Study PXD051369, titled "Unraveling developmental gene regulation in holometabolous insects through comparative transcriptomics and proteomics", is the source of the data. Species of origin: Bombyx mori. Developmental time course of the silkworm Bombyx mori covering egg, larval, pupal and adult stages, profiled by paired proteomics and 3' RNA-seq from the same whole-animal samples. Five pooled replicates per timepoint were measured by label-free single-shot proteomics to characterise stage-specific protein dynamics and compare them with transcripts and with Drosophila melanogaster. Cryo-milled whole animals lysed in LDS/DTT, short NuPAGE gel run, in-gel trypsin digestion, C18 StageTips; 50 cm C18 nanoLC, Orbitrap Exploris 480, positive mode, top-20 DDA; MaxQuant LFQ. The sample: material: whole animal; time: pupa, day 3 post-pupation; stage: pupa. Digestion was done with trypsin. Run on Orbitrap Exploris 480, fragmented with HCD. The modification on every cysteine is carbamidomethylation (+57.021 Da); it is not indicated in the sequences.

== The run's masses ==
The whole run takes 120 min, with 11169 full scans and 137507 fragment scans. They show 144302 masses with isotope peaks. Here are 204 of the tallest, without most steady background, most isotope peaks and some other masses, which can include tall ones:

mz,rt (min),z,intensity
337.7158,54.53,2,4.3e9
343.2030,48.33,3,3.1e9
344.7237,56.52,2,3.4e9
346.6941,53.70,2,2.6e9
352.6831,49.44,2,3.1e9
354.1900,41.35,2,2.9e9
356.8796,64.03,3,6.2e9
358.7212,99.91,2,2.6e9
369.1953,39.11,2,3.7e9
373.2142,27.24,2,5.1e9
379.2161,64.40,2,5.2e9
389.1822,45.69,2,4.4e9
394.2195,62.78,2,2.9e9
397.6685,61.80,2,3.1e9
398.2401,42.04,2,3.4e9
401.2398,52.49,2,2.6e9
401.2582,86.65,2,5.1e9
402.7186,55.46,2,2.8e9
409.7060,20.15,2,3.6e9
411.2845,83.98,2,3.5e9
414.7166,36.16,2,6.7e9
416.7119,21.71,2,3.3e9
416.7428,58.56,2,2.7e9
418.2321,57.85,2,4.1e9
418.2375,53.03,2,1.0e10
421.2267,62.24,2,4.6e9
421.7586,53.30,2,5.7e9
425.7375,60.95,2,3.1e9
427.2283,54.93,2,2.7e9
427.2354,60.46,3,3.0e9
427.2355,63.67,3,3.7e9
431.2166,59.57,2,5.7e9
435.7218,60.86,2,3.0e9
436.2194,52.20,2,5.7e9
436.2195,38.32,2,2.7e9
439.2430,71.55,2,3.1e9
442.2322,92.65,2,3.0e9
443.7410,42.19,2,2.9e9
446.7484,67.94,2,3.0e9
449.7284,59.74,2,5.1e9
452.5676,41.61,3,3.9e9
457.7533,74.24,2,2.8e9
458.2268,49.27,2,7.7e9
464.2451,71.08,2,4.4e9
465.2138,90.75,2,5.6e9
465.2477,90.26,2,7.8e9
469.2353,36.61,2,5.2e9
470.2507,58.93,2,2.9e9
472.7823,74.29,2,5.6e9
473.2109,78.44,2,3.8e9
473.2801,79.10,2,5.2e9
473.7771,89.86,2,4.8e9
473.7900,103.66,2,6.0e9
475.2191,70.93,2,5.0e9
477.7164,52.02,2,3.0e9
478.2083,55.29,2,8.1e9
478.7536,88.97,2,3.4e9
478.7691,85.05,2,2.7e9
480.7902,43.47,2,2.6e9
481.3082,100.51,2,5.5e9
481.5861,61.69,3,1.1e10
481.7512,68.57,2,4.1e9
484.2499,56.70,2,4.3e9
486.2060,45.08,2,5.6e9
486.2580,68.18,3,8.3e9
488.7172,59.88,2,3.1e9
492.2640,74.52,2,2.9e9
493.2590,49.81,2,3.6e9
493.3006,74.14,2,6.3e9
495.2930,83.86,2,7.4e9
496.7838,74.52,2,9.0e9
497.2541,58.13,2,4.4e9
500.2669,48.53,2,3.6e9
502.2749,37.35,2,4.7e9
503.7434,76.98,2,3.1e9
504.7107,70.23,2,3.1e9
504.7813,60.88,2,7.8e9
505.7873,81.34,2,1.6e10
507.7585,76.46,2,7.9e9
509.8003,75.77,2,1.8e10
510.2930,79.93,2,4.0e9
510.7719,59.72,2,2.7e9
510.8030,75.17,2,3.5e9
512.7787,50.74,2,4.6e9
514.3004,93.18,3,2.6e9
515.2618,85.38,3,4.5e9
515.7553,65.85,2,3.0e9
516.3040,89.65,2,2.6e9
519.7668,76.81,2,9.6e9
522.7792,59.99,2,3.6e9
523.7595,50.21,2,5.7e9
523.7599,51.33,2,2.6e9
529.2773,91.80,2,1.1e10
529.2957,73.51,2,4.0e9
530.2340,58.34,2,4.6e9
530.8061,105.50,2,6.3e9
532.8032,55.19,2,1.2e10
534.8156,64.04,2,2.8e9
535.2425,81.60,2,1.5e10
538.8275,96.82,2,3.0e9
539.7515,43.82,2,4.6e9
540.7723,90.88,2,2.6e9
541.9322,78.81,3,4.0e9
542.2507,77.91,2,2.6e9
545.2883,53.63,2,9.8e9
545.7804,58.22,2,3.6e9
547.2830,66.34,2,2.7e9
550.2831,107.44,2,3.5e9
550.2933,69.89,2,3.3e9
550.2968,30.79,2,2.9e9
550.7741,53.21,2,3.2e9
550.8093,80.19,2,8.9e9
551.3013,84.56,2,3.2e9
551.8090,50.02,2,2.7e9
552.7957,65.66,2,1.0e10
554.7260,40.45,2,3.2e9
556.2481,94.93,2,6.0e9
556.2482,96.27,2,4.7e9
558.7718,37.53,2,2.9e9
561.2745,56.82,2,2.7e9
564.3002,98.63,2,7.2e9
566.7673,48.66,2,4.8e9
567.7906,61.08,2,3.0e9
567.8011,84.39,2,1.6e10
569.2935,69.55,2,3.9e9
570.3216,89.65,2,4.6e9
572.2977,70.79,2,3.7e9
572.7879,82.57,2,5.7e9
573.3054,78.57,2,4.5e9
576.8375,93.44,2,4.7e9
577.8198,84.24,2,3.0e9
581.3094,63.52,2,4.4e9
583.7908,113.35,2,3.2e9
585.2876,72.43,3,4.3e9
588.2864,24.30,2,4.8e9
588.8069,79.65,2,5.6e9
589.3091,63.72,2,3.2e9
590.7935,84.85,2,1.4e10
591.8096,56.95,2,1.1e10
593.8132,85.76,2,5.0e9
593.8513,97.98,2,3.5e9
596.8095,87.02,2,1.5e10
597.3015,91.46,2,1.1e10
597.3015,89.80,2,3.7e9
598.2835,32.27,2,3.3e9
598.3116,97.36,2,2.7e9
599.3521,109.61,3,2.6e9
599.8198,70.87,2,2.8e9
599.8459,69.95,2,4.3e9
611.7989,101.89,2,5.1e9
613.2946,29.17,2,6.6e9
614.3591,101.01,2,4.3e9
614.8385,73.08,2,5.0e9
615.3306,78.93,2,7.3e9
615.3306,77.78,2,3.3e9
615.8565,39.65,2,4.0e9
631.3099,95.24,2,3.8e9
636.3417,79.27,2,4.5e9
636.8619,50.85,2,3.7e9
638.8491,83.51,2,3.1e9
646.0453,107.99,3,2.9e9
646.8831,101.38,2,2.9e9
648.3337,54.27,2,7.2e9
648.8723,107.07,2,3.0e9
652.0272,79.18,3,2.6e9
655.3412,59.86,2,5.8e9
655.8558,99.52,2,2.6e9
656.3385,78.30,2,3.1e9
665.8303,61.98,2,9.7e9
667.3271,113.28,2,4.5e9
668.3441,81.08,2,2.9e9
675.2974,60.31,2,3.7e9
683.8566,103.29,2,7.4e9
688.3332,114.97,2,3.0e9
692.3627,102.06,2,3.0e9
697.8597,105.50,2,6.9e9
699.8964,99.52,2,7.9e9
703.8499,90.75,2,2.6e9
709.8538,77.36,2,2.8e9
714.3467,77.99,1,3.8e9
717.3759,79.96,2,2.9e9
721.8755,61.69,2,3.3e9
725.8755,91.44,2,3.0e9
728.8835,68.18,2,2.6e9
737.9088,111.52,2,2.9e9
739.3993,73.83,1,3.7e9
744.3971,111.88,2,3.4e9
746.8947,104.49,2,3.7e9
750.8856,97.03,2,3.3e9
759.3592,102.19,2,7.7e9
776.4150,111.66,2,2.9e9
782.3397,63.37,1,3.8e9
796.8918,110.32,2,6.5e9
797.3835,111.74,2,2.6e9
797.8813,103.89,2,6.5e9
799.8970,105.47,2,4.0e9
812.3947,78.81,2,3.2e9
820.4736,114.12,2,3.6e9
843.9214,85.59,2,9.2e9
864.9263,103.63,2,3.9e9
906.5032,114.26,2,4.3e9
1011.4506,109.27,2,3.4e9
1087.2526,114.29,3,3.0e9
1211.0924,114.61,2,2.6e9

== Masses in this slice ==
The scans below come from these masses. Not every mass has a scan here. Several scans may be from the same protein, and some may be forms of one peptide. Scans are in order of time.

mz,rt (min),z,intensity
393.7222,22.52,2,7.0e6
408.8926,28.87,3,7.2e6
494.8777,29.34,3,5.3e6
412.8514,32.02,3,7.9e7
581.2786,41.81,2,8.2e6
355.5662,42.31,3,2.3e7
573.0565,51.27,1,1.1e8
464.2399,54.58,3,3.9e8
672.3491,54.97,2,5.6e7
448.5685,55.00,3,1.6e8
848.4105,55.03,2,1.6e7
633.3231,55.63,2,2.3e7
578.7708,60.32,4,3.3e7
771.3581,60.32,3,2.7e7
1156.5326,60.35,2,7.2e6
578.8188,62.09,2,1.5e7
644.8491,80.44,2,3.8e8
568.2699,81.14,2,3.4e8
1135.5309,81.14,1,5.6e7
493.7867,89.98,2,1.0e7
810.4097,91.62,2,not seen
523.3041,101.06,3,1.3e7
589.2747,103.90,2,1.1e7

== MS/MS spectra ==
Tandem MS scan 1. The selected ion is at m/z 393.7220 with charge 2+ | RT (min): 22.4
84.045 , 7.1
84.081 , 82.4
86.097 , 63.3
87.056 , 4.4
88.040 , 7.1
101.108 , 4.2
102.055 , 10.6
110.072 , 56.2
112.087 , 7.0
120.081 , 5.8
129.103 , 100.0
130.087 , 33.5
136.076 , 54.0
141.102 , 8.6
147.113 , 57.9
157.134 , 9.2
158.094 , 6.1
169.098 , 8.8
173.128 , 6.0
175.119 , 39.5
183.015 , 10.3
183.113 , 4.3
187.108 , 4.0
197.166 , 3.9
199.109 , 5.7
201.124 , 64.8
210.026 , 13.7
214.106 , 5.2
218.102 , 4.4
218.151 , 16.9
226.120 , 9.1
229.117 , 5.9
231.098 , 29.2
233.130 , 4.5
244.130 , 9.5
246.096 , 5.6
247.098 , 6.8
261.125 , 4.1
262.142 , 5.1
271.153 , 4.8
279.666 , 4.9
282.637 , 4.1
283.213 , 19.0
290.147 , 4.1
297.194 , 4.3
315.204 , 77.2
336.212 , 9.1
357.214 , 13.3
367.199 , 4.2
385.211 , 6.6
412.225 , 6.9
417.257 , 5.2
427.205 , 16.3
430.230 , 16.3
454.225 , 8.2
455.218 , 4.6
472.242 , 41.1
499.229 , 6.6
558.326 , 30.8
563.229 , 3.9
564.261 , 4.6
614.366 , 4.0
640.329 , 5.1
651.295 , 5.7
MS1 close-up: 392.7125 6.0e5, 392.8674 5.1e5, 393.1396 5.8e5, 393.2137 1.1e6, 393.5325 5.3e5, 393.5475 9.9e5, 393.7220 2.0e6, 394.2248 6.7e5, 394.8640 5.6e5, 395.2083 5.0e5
Identified fragments: 147.113 (y1+ +K); 218.151 (y2+ +A); 315.204 (y3+ +P); 430.230 (y4+ +D); 558.326 (y5+ +K); 279.666 (y5++); 336.212 (y6++ +L); 229.117 (b2+ +DL); 357.214 (b3+ +K); 472.242 (b4+ +D); 640.329 (b6+ +PA); 129.103 (y1-H2O+); 130.087 (y1-NH3+); 297.194 (y3-H2O+); 271.153 (y5-NH3++); 455.218 (b4-NH3+); 88.040 (a1+); 201.124 (a2+); 385.211 (precursor-NH3++); 141.102 (PA-CO internal); 169.098 (PA internal); 244.130 (KD internal); 84.081 (imm K-NH3); 86.097 (imm L/I); 101.108 (imm K)
Peptide matches:
#1 DLKDPAK 0.99
Source protein: 60S ribosomal protein L27 (RpL27, Q5UAR2)

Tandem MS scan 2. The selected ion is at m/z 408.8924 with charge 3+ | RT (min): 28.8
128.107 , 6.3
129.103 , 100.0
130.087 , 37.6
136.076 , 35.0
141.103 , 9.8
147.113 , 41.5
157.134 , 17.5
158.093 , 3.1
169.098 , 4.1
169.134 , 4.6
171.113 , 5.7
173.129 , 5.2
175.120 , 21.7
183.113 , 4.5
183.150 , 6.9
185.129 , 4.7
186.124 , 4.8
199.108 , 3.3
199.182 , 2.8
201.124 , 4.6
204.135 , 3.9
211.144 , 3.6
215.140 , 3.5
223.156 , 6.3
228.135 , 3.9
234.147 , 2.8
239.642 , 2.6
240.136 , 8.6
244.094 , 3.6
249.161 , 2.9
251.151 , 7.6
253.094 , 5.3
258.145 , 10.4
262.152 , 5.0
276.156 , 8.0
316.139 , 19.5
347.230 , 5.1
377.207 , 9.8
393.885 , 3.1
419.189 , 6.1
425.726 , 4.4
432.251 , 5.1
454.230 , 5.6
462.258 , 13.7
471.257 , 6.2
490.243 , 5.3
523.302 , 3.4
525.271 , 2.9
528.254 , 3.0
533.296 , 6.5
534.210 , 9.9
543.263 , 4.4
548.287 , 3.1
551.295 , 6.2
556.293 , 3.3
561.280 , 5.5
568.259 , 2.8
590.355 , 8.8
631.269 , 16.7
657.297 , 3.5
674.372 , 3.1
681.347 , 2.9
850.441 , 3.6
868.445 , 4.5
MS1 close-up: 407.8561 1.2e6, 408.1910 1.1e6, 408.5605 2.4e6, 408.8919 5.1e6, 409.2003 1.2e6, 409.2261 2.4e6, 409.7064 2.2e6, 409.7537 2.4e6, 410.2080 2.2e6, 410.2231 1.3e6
Identified fragments: 147.113 (y1+ +K); 347.230 (y3+ +SL); 462.258 (y4+ +D); 590.355 (y5+ +K); 377.207 (y6++ +Y); 868.445 (y7+ +D); 548.287 (y9++ +VQ); 471.257 (b4+); 129.103 (y1-H2O+); 130.087 (y1-NH3+); 850.441 (y7-H2O+); 425.726 (y7-H2O++); 490.243 (y8-NH3++); 211.144 (b2-NH3+); 454.230 (b4-NH3+); 136.076 (imm Y)
Peptide matches:
#1 KVQDYKDSLK selected as M+1 0.99
Source protein: Proteasome activator complex subunit 3 (A0A8R2QZV7)

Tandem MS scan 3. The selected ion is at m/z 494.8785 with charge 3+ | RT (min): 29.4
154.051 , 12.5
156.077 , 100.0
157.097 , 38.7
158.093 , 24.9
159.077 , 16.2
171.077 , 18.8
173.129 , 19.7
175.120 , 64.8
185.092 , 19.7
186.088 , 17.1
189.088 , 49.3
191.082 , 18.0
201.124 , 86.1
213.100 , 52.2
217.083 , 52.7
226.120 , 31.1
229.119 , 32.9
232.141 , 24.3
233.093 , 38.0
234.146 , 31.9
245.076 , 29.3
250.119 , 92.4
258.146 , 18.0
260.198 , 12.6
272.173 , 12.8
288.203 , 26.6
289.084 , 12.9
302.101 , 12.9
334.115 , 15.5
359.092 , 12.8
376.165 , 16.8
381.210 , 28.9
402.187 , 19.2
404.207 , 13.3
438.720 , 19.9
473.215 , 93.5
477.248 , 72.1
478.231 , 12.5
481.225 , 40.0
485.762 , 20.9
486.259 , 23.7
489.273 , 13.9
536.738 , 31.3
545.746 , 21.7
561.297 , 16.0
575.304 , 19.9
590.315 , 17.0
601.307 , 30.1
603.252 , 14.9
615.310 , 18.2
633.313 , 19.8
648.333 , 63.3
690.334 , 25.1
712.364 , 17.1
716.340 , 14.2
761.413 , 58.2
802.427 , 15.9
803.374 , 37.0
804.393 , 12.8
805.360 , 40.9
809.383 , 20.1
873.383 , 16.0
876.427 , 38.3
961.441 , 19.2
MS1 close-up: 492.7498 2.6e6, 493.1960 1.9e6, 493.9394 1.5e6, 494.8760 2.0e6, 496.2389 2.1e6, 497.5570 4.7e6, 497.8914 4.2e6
Identified fragments: 156.077 (y1+ +H); 213.100 (y2+ +G); 376.165 (y3+ +Y); 473.215 (y4+ +P); 601.307 (y5+ +K); 716.340 (y6+ +D); 803.374 (y7+ +S); 402.187 (y7++); 961.441 (y9+ +GT); 481.225 (y9++); 545.746 (y10++ +E); 603.252 (y11++ +D); 536.738 (y10-H2O++); 250.119 (a2+); 302.101 (DEG internal)
Peptide matches:
#1 NYDEGTSDKPYGH 0.99
Source protein: 60S ribosomal protein L27 (RpL27, Q5UAR2)

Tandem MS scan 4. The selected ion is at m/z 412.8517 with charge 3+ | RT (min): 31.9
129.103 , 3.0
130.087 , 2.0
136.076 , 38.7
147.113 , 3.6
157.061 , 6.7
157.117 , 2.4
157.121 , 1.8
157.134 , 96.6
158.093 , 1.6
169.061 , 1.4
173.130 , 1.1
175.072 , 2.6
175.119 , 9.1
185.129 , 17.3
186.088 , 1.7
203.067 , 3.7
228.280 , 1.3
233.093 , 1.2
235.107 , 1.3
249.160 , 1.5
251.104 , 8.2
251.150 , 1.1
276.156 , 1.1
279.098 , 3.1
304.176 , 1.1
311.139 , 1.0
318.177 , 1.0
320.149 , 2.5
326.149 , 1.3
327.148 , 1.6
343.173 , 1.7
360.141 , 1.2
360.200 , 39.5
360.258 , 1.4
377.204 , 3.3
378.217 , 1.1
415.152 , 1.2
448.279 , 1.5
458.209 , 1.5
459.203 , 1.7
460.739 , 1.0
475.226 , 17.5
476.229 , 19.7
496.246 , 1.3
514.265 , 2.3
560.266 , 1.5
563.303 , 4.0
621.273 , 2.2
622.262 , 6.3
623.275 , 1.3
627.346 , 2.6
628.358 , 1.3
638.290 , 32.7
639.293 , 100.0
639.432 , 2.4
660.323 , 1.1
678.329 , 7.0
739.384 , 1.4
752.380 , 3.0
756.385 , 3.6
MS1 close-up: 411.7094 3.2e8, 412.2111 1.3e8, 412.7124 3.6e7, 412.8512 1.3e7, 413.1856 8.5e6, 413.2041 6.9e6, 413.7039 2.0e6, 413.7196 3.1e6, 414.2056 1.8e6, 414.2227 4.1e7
Identified fragments: no assignments
Peptide matches: no confident match

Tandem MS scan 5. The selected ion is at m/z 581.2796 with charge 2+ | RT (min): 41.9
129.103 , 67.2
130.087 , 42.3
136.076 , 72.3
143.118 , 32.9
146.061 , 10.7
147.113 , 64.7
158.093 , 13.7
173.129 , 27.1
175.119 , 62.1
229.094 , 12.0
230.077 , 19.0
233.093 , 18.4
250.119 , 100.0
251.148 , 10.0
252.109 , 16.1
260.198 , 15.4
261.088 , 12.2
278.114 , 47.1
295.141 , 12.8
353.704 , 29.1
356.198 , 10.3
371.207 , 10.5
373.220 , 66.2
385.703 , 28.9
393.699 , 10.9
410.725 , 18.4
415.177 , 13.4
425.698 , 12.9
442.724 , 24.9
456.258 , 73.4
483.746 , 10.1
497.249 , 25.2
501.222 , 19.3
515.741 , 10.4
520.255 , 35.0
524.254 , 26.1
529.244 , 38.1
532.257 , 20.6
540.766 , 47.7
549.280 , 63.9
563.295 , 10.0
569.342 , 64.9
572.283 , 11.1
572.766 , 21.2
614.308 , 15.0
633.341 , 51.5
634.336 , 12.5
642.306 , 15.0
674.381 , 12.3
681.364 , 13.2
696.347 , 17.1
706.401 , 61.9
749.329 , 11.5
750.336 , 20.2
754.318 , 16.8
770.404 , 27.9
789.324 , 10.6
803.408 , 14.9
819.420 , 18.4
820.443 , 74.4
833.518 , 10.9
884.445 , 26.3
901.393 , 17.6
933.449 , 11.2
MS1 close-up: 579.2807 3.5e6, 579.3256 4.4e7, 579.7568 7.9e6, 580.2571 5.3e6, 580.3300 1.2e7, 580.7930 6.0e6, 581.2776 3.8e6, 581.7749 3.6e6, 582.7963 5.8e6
Identified fragments: 175.119 (y1+ +R); 373.220 (y3+ +PT); 520.255 (y4+ +M(ox)); 633.341 (y5+ +L); 770.404 (y6+ +H); 385.703 (y6++); 884.445 (y7+ +N); 442.724 (y7++); 524.254 (y8++ +Y); 278.114 (b2+ +NY); 642.306 (b5+ +NHL); 158.093 (y1-NH3+); 356.198 (y3-NH3+); 456.258 (y4-CH4SO+); 569.342 (y5-CH4SO+); 706.401 (y6-CH4SO+); 353.704 (y6-CH4SO++); 820.443 (y7-CH4SO+); 410.725 (y7-CH4SO++); 515.741 (y8-NH3++); 261.088 (b2-NH3+); 250.119 (a2+); 614.308 (a5+); 549.280 (precursor-CH4SO++); 572.766 (precursor-NH3++); 415.177 (YNH internal); 136.076 (imm Y)
Peptide matches:
#1 NYNHLM(ox)PTR 0.99
Source protein: 60S ribosomal protein L27 (RpL27, Q5UAR2)

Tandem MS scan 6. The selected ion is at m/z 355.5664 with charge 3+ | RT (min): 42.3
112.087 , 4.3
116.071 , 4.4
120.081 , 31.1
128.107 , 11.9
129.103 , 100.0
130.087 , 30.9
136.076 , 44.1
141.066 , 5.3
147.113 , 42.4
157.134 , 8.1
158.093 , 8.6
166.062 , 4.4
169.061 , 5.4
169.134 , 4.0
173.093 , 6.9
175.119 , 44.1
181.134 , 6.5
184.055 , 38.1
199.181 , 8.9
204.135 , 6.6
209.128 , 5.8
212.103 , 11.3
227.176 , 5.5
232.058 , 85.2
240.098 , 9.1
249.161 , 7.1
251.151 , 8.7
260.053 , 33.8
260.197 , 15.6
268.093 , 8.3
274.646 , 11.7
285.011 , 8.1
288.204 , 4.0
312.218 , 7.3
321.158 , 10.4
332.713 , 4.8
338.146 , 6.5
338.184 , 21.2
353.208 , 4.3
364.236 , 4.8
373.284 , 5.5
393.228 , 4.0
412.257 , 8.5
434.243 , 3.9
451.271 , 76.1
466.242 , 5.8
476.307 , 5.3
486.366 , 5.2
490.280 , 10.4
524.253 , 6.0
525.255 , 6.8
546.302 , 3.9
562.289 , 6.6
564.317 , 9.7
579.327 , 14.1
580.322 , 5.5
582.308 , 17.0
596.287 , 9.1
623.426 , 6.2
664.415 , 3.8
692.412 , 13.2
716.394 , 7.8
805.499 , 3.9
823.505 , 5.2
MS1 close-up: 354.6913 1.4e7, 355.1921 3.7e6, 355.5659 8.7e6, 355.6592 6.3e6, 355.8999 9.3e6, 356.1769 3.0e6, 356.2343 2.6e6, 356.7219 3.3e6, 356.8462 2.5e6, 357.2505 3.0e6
Identified fragments: 147.113 (y1+ +K); 260.197 (y2+ +I); 373.284 (y3+ +I); 486.366 (y4+ +L); 623.426 (y5+ +H); 312.218 (y5++); 823.505 (y7+ +AE); 412.257 (y7++); 476.307 (y8++ +K); 579.327 (b5+); 692.412 (b6+ +L); 805.499 (b7+ +I); 129.103 (y1-H2O+); 130.087 (y1-NH3+); 664.415 (a6+); 338.146 (AEH internal); 364.236 (HLI internal); 466.242 (KAEH internal)
Peptide matches:
#1 LKAEHLIIK 0.99
Source protein: Proteasome activator complex subunit 3 (A0A8R2QZV7)

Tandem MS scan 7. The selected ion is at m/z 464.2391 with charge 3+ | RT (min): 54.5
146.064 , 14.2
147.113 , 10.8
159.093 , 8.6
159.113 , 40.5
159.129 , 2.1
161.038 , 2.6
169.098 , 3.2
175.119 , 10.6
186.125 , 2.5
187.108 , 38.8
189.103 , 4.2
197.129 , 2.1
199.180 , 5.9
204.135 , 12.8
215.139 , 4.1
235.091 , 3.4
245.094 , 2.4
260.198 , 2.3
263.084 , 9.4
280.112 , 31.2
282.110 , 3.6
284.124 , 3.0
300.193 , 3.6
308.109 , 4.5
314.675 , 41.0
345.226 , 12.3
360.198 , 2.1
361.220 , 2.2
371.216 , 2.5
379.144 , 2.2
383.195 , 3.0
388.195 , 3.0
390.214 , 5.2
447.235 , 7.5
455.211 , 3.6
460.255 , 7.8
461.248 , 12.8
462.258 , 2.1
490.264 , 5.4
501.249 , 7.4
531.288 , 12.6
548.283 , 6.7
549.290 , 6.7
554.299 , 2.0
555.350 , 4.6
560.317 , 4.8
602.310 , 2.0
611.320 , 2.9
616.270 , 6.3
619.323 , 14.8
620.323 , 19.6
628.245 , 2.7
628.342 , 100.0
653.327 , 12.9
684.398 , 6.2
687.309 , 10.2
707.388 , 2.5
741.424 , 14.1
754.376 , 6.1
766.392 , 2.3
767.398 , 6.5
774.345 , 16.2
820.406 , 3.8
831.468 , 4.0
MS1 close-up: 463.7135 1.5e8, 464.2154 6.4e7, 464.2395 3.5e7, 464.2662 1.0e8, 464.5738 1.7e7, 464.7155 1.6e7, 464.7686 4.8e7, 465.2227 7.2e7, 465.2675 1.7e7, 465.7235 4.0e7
Identified fragments: no assignments
Peptide matches: unknown
Part of the spectrum fits: CFATGWGK (2+, m/z 463.72): 147.113 (y1+); 204.135 (y2+); 308.109 (b2+); 379.144 (b3+); 390.214 (y3+); 447.235 (y4+); 548.283 (y5+); 619.323 (y6+); 766.392 (y7+)

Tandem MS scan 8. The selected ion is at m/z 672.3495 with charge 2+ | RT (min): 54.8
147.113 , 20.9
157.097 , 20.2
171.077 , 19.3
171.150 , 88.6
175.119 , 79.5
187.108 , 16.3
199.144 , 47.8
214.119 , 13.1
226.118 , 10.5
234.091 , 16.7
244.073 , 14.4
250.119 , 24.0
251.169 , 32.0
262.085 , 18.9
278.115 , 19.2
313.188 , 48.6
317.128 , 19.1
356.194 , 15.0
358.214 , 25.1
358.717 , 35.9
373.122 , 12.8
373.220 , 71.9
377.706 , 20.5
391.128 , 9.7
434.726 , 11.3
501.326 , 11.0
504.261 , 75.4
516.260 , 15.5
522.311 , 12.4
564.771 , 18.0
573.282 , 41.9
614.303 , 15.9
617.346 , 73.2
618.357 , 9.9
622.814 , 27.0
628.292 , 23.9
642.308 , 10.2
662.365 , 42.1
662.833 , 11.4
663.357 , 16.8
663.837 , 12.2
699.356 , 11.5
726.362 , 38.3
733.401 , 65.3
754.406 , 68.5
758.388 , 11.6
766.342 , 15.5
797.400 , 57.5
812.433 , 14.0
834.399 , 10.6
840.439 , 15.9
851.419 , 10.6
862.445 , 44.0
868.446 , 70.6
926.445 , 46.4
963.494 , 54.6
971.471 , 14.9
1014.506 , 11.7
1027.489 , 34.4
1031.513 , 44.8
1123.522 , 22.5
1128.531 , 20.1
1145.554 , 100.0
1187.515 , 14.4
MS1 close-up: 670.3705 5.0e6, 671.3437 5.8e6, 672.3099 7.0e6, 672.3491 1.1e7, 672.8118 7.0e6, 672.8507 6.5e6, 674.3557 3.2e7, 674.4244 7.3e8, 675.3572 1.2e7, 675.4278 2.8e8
Identified fragments: 175.119 (y1+ +R); 373.220 (y3+ +PT); 504.261 (y4+ +M); 617.346 (y5+ +L); 754.406 (y6+ +H); 377.706 (y6++); 868.446 (y7+ +N); 434.726 (y7++); 1031.513 (y8+ +Y); 516.260 (y8++); 1145.554 (y9+ +N); 573.282 (y9++); 622.814 (y10++ +V); 199.144 (b2+ +VV); 313.188 (b3+ +N); 840.439 (b7+); 971.471 (b8+ +M); 356.194 (y3-NH3+); 851.419 (y7-NH3+); 1128.531 (y9-NH3+); 564.771 (y9-NH3++); 614.303 (y10-NH3++); 171.150 (a2+); 663.837 (precursor-NH3++); 214.119 (VN internal); 250.119 (NY-CO internal); 278.115 (NY internal)
Peptide matches:
#1 VVNYNHLMPTR 0.99
Source protein: 60S ribosomal protein L27 (RpL27, Q5UAR2)

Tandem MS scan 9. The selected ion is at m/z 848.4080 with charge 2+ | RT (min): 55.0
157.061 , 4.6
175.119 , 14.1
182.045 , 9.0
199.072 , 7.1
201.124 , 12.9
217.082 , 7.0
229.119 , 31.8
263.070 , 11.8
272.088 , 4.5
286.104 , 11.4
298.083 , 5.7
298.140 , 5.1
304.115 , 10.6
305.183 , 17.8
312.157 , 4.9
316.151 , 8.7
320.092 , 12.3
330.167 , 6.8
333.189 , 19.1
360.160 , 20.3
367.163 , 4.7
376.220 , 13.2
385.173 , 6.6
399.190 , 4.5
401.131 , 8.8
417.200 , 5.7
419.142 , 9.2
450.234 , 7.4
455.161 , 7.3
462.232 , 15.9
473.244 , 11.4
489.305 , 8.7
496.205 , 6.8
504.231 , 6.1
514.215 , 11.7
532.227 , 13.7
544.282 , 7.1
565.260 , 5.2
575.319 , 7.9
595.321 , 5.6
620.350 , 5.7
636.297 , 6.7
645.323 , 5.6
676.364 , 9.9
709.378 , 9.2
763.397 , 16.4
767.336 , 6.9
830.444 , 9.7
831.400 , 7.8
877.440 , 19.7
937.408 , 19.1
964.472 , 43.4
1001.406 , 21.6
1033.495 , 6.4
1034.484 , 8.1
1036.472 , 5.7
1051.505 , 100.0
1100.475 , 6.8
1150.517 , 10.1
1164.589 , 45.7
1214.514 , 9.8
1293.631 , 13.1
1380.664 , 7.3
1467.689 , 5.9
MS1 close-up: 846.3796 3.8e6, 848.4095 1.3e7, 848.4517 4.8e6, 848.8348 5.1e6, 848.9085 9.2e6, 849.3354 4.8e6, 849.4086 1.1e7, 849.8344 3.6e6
Identified fragments: 175.119 (y1+ +R); 333.189 (y3+ +GT); 462.232 (y4+ +E); 575.319 (y5+ +I); 676.364 (y6+ +T); 763.397 (y7+ +S); 877.440 (y8+ +N); 964.472 (y9+ +S); 1051.505 (y10+ +S); 1164.589 (y11+ +L); 1293.631 (y12+ +E); 1380.664 (y13+ +S); 1467.689 (y14+ +S); 229.119 (b2+ +LD); 316.151 (b3+ +S); 532.227 (b5+ +SE); 1033.495 (y10-H2O+); 1034.484 (y10-NH3+); 298.140 (b3-H2O+); 385.173 (b4-H2O+); 514.215 (b5-H2O+); 201.124 (a2+); 504.231 (a5+); 199.072 (SE-H2O internal); 217.082 (SE internal); 286.104 (SSE-H2O internal); 304.115 (SSE internal); 312.157 (SEL-H2O internal); 330.167 (SEL internal); 417.200 (SSEL internal); 419.142 (DSSE internal)
Peptide matches:
#1 LDSSELSSNSTIEGTR 0.99
Source protein: Proteasome activator complex subunit 3 (A0A8R2QZV7)

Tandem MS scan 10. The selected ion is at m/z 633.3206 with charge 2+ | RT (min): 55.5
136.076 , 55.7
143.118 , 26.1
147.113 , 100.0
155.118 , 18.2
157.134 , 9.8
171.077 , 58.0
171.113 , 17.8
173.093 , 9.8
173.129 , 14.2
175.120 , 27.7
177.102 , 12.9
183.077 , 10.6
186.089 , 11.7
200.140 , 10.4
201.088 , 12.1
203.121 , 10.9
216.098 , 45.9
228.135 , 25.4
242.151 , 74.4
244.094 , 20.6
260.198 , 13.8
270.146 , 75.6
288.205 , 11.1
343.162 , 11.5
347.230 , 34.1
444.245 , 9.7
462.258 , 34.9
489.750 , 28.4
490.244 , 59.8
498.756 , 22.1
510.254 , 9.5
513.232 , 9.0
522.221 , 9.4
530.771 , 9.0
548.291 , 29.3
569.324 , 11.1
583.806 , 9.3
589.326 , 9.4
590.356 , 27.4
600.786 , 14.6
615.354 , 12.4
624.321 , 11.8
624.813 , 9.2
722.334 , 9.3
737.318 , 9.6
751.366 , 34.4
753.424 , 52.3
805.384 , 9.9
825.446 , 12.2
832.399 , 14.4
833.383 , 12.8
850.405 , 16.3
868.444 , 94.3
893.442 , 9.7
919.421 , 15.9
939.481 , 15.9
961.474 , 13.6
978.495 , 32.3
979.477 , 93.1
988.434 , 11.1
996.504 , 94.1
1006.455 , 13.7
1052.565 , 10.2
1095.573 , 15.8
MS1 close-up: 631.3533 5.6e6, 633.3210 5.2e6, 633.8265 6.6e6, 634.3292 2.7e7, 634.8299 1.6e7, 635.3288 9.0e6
Identified fragments: 147.113 (y1+ +K); 260.198 (y2+ +L); 347.230 (y3+ +S); 462.258 (y4+ +D); 590.356 (y5+ +K); 753.424 (y6+ +Y); 868.444 (y7+ +D); 996.504 (y8+ +Q); 498.756 (y8++); 1095.573 (y9+ +V); 548.291 (y9++); 583.806 (y10++ +A); 171.077 (b2+ +(ac)-GA); 270.146 (b3+ +V); 513.232 (b5+ +QD); 919.421 (b8+ +YKD); 1006.455 (b9+ +S); 444.245 (y4-H2O+); 978.495 (y8-H2O+); 979.477 (y8-NH3+); 489.750 (y8-H2O++); 490.244 (y8-NH3++); 988.434 (b9-H2O+); 242.151 (a3+); 624.321 (precursor-H2O++); 624.813 (precursor-NH3++); 143.118 (AV-CO internal); 171.113 (AV internal); 200.140 (VQ-CO internal); 216.098 (QD-CO internal); 228.135 (VQ internal); 244.094 (QD internal); 343.162 (VQD internal); 522.221 (DYKD internal); 136.076 (imm Y)
Peptide matches:
#1 (ac)-GAVQDYKDSLK 0.99
Source protein: a variant or close relative of Proteasome activator complex subunit 3 (A0A8R2QZV7)

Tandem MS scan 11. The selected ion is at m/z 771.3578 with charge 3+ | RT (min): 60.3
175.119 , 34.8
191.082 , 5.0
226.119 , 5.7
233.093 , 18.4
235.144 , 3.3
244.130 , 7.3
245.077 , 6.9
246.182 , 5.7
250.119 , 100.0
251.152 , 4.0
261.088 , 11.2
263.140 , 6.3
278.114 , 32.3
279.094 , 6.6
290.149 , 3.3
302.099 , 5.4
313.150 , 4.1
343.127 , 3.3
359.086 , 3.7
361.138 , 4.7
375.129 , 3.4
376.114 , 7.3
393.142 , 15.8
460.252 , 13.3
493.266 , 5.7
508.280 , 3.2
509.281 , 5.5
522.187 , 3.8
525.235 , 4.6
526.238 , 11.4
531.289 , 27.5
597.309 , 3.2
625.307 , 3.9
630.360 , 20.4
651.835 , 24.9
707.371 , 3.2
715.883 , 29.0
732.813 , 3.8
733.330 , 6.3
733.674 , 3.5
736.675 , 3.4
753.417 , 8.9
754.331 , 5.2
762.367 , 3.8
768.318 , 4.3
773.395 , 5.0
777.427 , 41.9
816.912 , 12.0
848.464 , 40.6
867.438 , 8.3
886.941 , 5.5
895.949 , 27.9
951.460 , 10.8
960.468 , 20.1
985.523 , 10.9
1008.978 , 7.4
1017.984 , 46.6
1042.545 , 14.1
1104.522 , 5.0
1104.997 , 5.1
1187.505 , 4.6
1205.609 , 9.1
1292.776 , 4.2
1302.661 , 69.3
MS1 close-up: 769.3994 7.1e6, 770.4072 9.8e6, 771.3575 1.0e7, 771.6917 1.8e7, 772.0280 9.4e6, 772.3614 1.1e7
Compared with scan 3, the neutral mass is about 829.44 Da heavier. Moved by the same mass, divided by the ion's charge: scan 3's y1+ to 985.523 (y9+ here), y2+ to 1042.545 (y10+ here), y3+ to 1205.609 (y11+ here), y4+ to 1302.661 (y12+ here), y7++ to 816.912 (y15++ here).
Identified fragments: 175.119 (y1+ +R); 290.149 (y2+ +D); 460.252 (y4+ +GI); 531.289 (y5+ +A); 630.360 (y6+ +V); 777.427 (y7+ +F); 848.464 (y8+ +A); 985.523 (y9+ +H); 493.266 (y9++); 1042.545 (y10+ +G); 1205.609 (y11+ +Y); 1302.661 (y12+ +P); 651.835 (y12++); 715.883 (y13++ +K); 773.395 (y14++ +D); 816.912 (y15++ +S); 867.438 (y16++ +T); 895.949 (y17++ +G); 960.468 (y18++ +E); 1017.984 (y19++ +D); 278.114 (b2+ +NY); 393.142 (b3+ +D); 522.187 (b4+ +E); 732.813 (b13++); 768.318 (b14++ +A); 707.371 (y13-NH3++); 886.941 (y17-H2O++); 951.460 (y18-H2O++); 1008.978 (y19-H2O++); 261.088 (b2-NH3+); 375.129 (b3-H2O+); 376.114 (b3-NH3+); 250.119 (a2+); 244.130 (DK internal); 245.077 (DE internal); 302.099 (DEG internal); 361.138 (GTSD internal); 526.238 (PYGHA internal)
Peptide matches:
#1 NYDEGTSDKPYGHAFVAGIDR 0.99
Source protein: 60S ribosomal protein L27 (RpL27, Q5UAR2)

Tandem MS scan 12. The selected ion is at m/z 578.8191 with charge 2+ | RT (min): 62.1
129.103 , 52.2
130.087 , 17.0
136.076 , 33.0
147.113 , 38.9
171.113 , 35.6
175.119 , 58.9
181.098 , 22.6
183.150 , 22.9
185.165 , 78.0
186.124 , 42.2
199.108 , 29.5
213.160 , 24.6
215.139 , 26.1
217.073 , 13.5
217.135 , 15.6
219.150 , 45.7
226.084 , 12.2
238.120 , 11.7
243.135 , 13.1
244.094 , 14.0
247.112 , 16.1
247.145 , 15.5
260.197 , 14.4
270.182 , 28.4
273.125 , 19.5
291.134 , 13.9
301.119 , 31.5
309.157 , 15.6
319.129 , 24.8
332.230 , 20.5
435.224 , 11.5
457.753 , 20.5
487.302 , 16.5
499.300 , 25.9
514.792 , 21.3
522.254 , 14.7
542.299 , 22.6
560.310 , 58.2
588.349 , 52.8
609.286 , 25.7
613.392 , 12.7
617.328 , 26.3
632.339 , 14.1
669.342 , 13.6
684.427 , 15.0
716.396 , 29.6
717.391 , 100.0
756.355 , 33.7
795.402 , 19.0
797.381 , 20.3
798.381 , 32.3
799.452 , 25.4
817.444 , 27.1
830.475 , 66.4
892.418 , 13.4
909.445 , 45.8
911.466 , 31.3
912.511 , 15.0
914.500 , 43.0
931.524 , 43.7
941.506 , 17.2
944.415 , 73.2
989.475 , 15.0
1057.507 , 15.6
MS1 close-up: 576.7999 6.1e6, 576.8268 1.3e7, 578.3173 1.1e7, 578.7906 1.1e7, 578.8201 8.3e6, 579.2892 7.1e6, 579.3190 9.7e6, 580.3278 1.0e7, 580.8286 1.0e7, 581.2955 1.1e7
Identified fragments: 175.119 (y1+ +R); 487.302 (y4+ +ALQ); 588.349 (y5+ +T); 717.391 (y6+ +E); 830.475 (y7+ +L); 931.524 (y8+ +T); 514.792 (y9++ +P); 914.500 (y8-NH3+); 457.753 (y8-NH3++); 309.157 (b4-H2O+)
Peptide matches:
#1 AGPTLETALQR 0.99
Source protein: Tetratricopeptide repeat protein 7 N-terminal domain-containing protein (A0A8R2R271)

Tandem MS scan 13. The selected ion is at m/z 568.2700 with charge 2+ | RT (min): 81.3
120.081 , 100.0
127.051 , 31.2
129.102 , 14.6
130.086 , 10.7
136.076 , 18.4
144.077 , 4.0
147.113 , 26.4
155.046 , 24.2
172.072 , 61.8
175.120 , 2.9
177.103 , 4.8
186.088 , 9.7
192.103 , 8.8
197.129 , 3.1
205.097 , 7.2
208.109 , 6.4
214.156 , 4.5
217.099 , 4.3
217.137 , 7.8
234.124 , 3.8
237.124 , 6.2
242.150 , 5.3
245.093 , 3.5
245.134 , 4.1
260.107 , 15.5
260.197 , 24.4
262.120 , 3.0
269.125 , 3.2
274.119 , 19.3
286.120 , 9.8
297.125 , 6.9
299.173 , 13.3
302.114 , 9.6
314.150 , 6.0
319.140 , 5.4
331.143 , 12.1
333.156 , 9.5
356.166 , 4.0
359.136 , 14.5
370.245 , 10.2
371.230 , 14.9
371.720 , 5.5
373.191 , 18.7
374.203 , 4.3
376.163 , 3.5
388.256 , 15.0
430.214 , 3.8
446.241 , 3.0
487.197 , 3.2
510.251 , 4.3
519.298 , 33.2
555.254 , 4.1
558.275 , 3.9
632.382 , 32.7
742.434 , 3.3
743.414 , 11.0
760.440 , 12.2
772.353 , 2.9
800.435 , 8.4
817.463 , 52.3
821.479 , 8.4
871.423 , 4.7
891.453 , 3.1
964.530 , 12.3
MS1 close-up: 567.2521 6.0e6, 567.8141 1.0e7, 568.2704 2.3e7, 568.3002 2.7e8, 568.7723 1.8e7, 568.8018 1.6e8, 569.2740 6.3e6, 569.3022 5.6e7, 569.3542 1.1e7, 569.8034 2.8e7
Identified fragments: 147.113 (y1+ +K); 510.251 (y4+ +SFE); 772.353 (y6+ +DF); 871.423 (y7+ +V); 129.102 (y1-H2O+); 130.086 (y1-NH3+); 237.124 (a2+); 120.081 (imm F); 136.076 (imm Y)
Peptide matches:
#1 YTVDFSFEK 0.99
Source protein: 60S ribosomal protein L27 (RpL27, Q5UAR2)

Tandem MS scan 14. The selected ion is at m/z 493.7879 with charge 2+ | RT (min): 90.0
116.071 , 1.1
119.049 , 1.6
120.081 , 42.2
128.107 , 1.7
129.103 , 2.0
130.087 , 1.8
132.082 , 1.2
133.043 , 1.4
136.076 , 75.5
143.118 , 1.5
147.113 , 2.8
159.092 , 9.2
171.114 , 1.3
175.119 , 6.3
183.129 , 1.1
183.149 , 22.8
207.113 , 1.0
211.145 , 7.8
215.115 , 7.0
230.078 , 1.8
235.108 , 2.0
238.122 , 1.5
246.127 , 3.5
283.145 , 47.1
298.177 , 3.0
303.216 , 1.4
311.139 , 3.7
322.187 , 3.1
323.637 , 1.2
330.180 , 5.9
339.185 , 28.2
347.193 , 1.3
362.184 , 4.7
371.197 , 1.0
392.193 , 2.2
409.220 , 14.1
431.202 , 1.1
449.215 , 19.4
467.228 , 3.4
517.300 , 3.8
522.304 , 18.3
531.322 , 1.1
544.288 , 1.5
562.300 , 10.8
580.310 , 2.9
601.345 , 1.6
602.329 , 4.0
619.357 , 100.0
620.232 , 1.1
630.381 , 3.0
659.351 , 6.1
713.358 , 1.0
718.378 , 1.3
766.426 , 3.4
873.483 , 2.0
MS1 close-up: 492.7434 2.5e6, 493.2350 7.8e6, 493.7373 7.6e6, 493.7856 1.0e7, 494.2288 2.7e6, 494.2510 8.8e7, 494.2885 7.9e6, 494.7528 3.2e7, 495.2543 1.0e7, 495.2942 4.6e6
Identified fragments: 147.113 (y1+ +K); 347.193 (y3+ +AE); 517.300 (y5+ +GL); 630.381 (y6+ +L); 873.483 (y8+ +GW); 171.114 (b2+ +LG); 129.103 (y1-H2O+); 130.087 (y1-NH3+); 339.185 (b3-H2O+); 143.118 (a2+); 159.092 (imm W)
Peptide matches:
#1 LGWLGLAEK 0.85
Source protein: Tetratricopeptide repeat protein 7 N-terminal domain-containing protein (A0A8R2R271)

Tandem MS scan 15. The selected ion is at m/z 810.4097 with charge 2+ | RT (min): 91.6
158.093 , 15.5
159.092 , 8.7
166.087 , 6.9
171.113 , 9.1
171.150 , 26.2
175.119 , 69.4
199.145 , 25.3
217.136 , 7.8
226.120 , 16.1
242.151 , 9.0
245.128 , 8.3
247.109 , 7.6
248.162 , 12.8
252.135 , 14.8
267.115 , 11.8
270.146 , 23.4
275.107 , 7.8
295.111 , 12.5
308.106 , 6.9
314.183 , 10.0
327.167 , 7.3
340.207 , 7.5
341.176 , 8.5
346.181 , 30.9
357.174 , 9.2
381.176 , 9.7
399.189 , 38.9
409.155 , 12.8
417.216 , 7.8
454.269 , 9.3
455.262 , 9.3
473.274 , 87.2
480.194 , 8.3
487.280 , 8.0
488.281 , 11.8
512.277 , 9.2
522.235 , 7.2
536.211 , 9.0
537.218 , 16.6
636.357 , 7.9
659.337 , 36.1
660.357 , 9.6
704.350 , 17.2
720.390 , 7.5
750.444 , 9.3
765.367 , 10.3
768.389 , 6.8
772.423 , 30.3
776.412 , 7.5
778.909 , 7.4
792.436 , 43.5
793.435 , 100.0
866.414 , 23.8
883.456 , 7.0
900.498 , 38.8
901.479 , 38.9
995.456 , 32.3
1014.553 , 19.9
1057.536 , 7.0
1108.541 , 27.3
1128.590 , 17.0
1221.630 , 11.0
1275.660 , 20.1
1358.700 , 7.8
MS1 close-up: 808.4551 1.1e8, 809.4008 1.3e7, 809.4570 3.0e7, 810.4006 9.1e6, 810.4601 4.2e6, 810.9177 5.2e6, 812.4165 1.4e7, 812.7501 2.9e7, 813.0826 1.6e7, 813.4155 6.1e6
Identified fragments: 175.119 (y1+ +R); 765.367 (y6+); 866.414 (y7+ +T); 995.456 (y8+ +E); 1108.541 (y9+ +L); 1221.630 (y10+ +L); 270.146 (b2+ +(ac)-LN); 399.189 (b3+ +E); 512.277 (b4+ +L); 158.093 (y1-NH3+); 252.135 (b2-H2O+); 381.176 (b3-H2O+); 242.151 (a2+)
Peptide matches:
#1 (ac)-LNELLETSNFQNR 0.85
Source protein: Proteasome activator complex subunit 3 (A0A8R2QZV7)

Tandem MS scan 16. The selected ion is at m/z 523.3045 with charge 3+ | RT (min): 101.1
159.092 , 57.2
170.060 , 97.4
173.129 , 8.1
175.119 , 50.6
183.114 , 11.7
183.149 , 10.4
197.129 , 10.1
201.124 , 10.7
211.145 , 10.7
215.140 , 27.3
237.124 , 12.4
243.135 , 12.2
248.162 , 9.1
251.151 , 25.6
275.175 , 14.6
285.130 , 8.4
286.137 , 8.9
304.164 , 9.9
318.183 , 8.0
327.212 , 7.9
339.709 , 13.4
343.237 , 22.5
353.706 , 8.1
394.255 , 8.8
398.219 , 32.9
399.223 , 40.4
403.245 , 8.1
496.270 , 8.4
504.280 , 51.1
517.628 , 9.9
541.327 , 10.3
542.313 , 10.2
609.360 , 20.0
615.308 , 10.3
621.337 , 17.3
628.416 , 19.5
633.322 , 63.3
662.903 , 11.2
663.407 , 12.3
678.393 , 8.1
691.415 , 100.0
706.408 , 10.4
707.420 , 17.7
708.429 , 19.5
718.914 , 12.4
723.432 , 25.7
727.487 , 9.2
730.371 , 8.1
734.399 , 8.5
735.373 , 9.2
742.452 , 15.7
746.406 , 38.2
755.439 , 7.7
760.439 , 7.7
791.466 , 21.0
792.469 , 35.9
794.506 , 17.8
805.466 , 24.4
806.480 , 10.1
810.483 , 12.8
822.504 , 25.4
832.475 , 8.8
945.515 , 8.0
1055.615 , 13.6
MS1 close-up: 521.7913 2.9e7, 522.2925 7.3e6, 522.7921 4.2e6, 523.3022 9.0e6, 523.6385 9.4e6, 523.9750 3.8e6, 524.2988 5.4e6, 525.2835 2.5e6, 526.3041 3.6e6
Identified fragments: 175.119 (y1+ +R); 304.164 (y2+ +E); 504.280 (y4+ +SL); 633.322 (y5+ +E); 746.406 (y6+ +L); 1055.615 (y9+ +PLV); 662.903 (y11++ +LR); 691.415 (y12++ +G); 723.432 (b6+); 822.504 (b7+ +V); 615.308 (y5-H2O+); 496.270 (b4-NH3+); 706.408 (b6-NH3+); 353.706 (b6-NH3++); 403.245 (b7-NH3++); 794.506 (a7+); 517.628 (precursor-NH3+++); 173.129 (SL-CO internal); 183.114 (SL-H2O internal); 183.149 (PL-CO internal); 201.124 (SL internal); 211.145 (PL internal); 215.140 (LE-CO internal); 243.135 (LE internal); 327.212 (GLR internal); 159.092 (imm W); 663.407 (y11++ isotope)
Peptide matches:
#1 WGLRPLVLESLER 0.99
Source protein: Tetratricopeptide repeat protein 7 N-terminal domain-containing protein (A0A8R2R271)

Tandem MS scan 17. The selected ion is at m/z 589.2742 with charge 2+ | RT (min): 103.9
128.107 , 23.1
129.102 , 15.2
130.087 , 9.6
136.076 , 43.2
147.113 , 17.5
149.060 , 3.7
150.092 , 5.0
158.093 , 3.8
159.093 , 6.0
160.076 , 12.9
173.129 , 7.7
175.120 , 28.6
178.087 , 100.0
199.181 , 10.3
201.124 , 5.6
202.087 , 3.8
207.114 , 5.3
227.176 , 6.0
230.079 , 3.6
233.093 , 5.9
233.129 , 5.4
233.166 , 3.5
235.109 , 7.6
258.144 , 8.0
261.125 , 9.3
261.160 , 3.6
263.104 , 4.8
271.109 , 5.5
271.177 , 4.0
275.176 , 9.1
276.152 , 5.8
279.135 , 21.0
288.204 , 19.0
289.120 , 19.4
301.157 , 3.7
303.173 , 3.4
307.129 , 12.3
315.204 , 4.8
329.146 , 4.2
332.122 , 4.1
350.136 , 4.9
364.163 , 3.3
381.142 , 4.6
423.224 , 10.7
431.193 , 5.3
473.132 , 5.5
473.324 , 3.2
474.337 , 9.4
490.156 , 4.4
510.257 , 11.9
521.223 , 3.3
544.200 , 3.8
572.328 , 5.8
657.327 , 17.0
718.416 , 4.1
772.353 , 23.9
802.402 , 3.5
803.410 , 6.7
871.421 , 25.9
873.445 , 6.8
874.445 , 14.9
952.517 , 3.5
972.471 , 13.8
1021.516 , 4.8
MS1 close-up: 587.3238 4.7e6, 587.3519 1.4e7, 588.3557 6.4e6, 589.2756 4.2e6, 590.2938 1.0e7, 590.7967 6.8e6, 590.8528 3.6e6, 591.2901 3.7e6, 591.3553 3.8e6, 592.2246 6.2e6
Against scan 13, this peptide measures about 42.01 Da heavier. Shared peaks include that scan's y1+, y4+, y6+ and y7+.
Identified fragments: 147.113 (y1+ +K); 423.224 (y3+ +FE); 510.257 (y4+ +S); 657.327 (y5+ +F); 772.353 (y6+ +D); 871.421 (y7+ +V); 972.471 (y8+ +T); 307.129 (b2+ +(ac)-YT); 521.223 (b4+ +VD); 129.102 (y1-H2O+); 130.087 (y1-NH3+); 258.144 (y2-H2O+); 289.120 (b2-H2O+); 178.087 (a1+); 279.135 (a2+); 173.129 (TV-CO internal); 201.124 (TV internal); 207.114 (FS-CO internal); 235.109 (FS internal); 263.104 (DF internal); 350.136 (DFS internal); 136.076 (imm Y)
Peptide matches:
#1 (ac)-YTVDFSFEK 0.85
Source protein: 60S ribosomal protein L27 (RpL27, Q5UAR2)

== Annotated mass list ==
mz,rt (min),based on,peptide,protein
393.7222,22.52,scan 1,DLKDPAK,RpL27
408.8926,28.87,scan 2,KVQDYKDSLK selected as M+1,Proteasome activator complex subunit 3 (A0A8R2QZV7)
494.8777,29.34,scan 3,NYDEGTSDKPYGH,RpL27
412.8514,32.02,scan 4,unlabelled,-
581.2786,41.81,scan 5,NYNHLM(ox)PTR,RpL27
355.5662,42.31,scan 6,LKAEHLIIK,Proteasome activator complex subunit 3 (A0A8R2QZV7)
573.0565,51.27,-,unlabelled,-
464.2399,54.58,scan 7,unlabelled,-
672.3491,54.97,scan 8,VVNYNHLMPTR,RpL27
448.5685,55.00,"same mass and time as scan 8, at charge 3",VVNYNHLMPTR,RpL27
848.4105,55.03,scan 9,LDSSELSSNSTIEGTR,Proteasome activator complex subunit 3 (A0A8R2QZV7)
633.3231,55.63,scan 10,(ac)-GAVQDYKDSLK,a variant or close relative of Proteasome activator complex subunit 3 (A0A8R2QZV7)
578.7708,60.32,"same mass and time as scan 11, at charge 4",NYDEGTSDKPYGHAFVAGIDR,RpL27
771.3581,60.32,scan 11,NYDEGTSDKPYGHAFVAGIDR,RpL27
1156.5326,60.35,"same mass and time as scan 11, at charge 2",NYDEGTSDKPYGHAFVAGIDR,RpL27
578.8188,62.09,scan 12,AGPTLETALQR,Tetratricopeptide repeat protein 7 N-terminal domain-containing protein (A0A8R2R271)
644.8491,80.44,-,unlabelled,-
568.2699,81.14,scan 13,YTVDFSFEK,RpL27
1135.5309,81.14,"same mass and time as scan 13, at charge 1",YTVDFSFEK,RpL27
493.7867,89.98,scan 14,LGWLGLAEK,Tetratricopeptide repeat protein 7 N-terminal domain-containing protein (A0A8R2R271)
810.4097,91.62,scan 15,(ac)-LNELLETSNFQNR,Proteasome activator complex subunit 3 (A0A8R2QZV7)
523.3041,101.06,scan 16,WGLRPLVLESLER,Tetratricopeptide repeat protein 7 N-terminal domain-containing protein (A0A8R2R271)
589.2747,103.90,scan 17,(ac)-YTVDFSFEK,RpL27

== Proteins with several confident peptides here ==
- Scans 1, 3, 5, 8, 11, 13 and 17: 6 peptides of 60S ribosomal protein L27 (RpL27, Q5UAR2). These scans cover residues 28-48, 74-93 and 98-104 of its 134 residues.
- Scans 2, 6, 9, 10 and 15: 5 peptides of Proteasome activator complex subunit 3 (A0A8R2QZV7) or of its close relatives.
- Scans 12, 14 and 16: 3 peptides of Tetratricopeptide repeat protein 7 N-terminal domain-containing protein (A0A8R2R271). These scans cover residues 197-207, 355-367 and 769-777 of its 827 residues.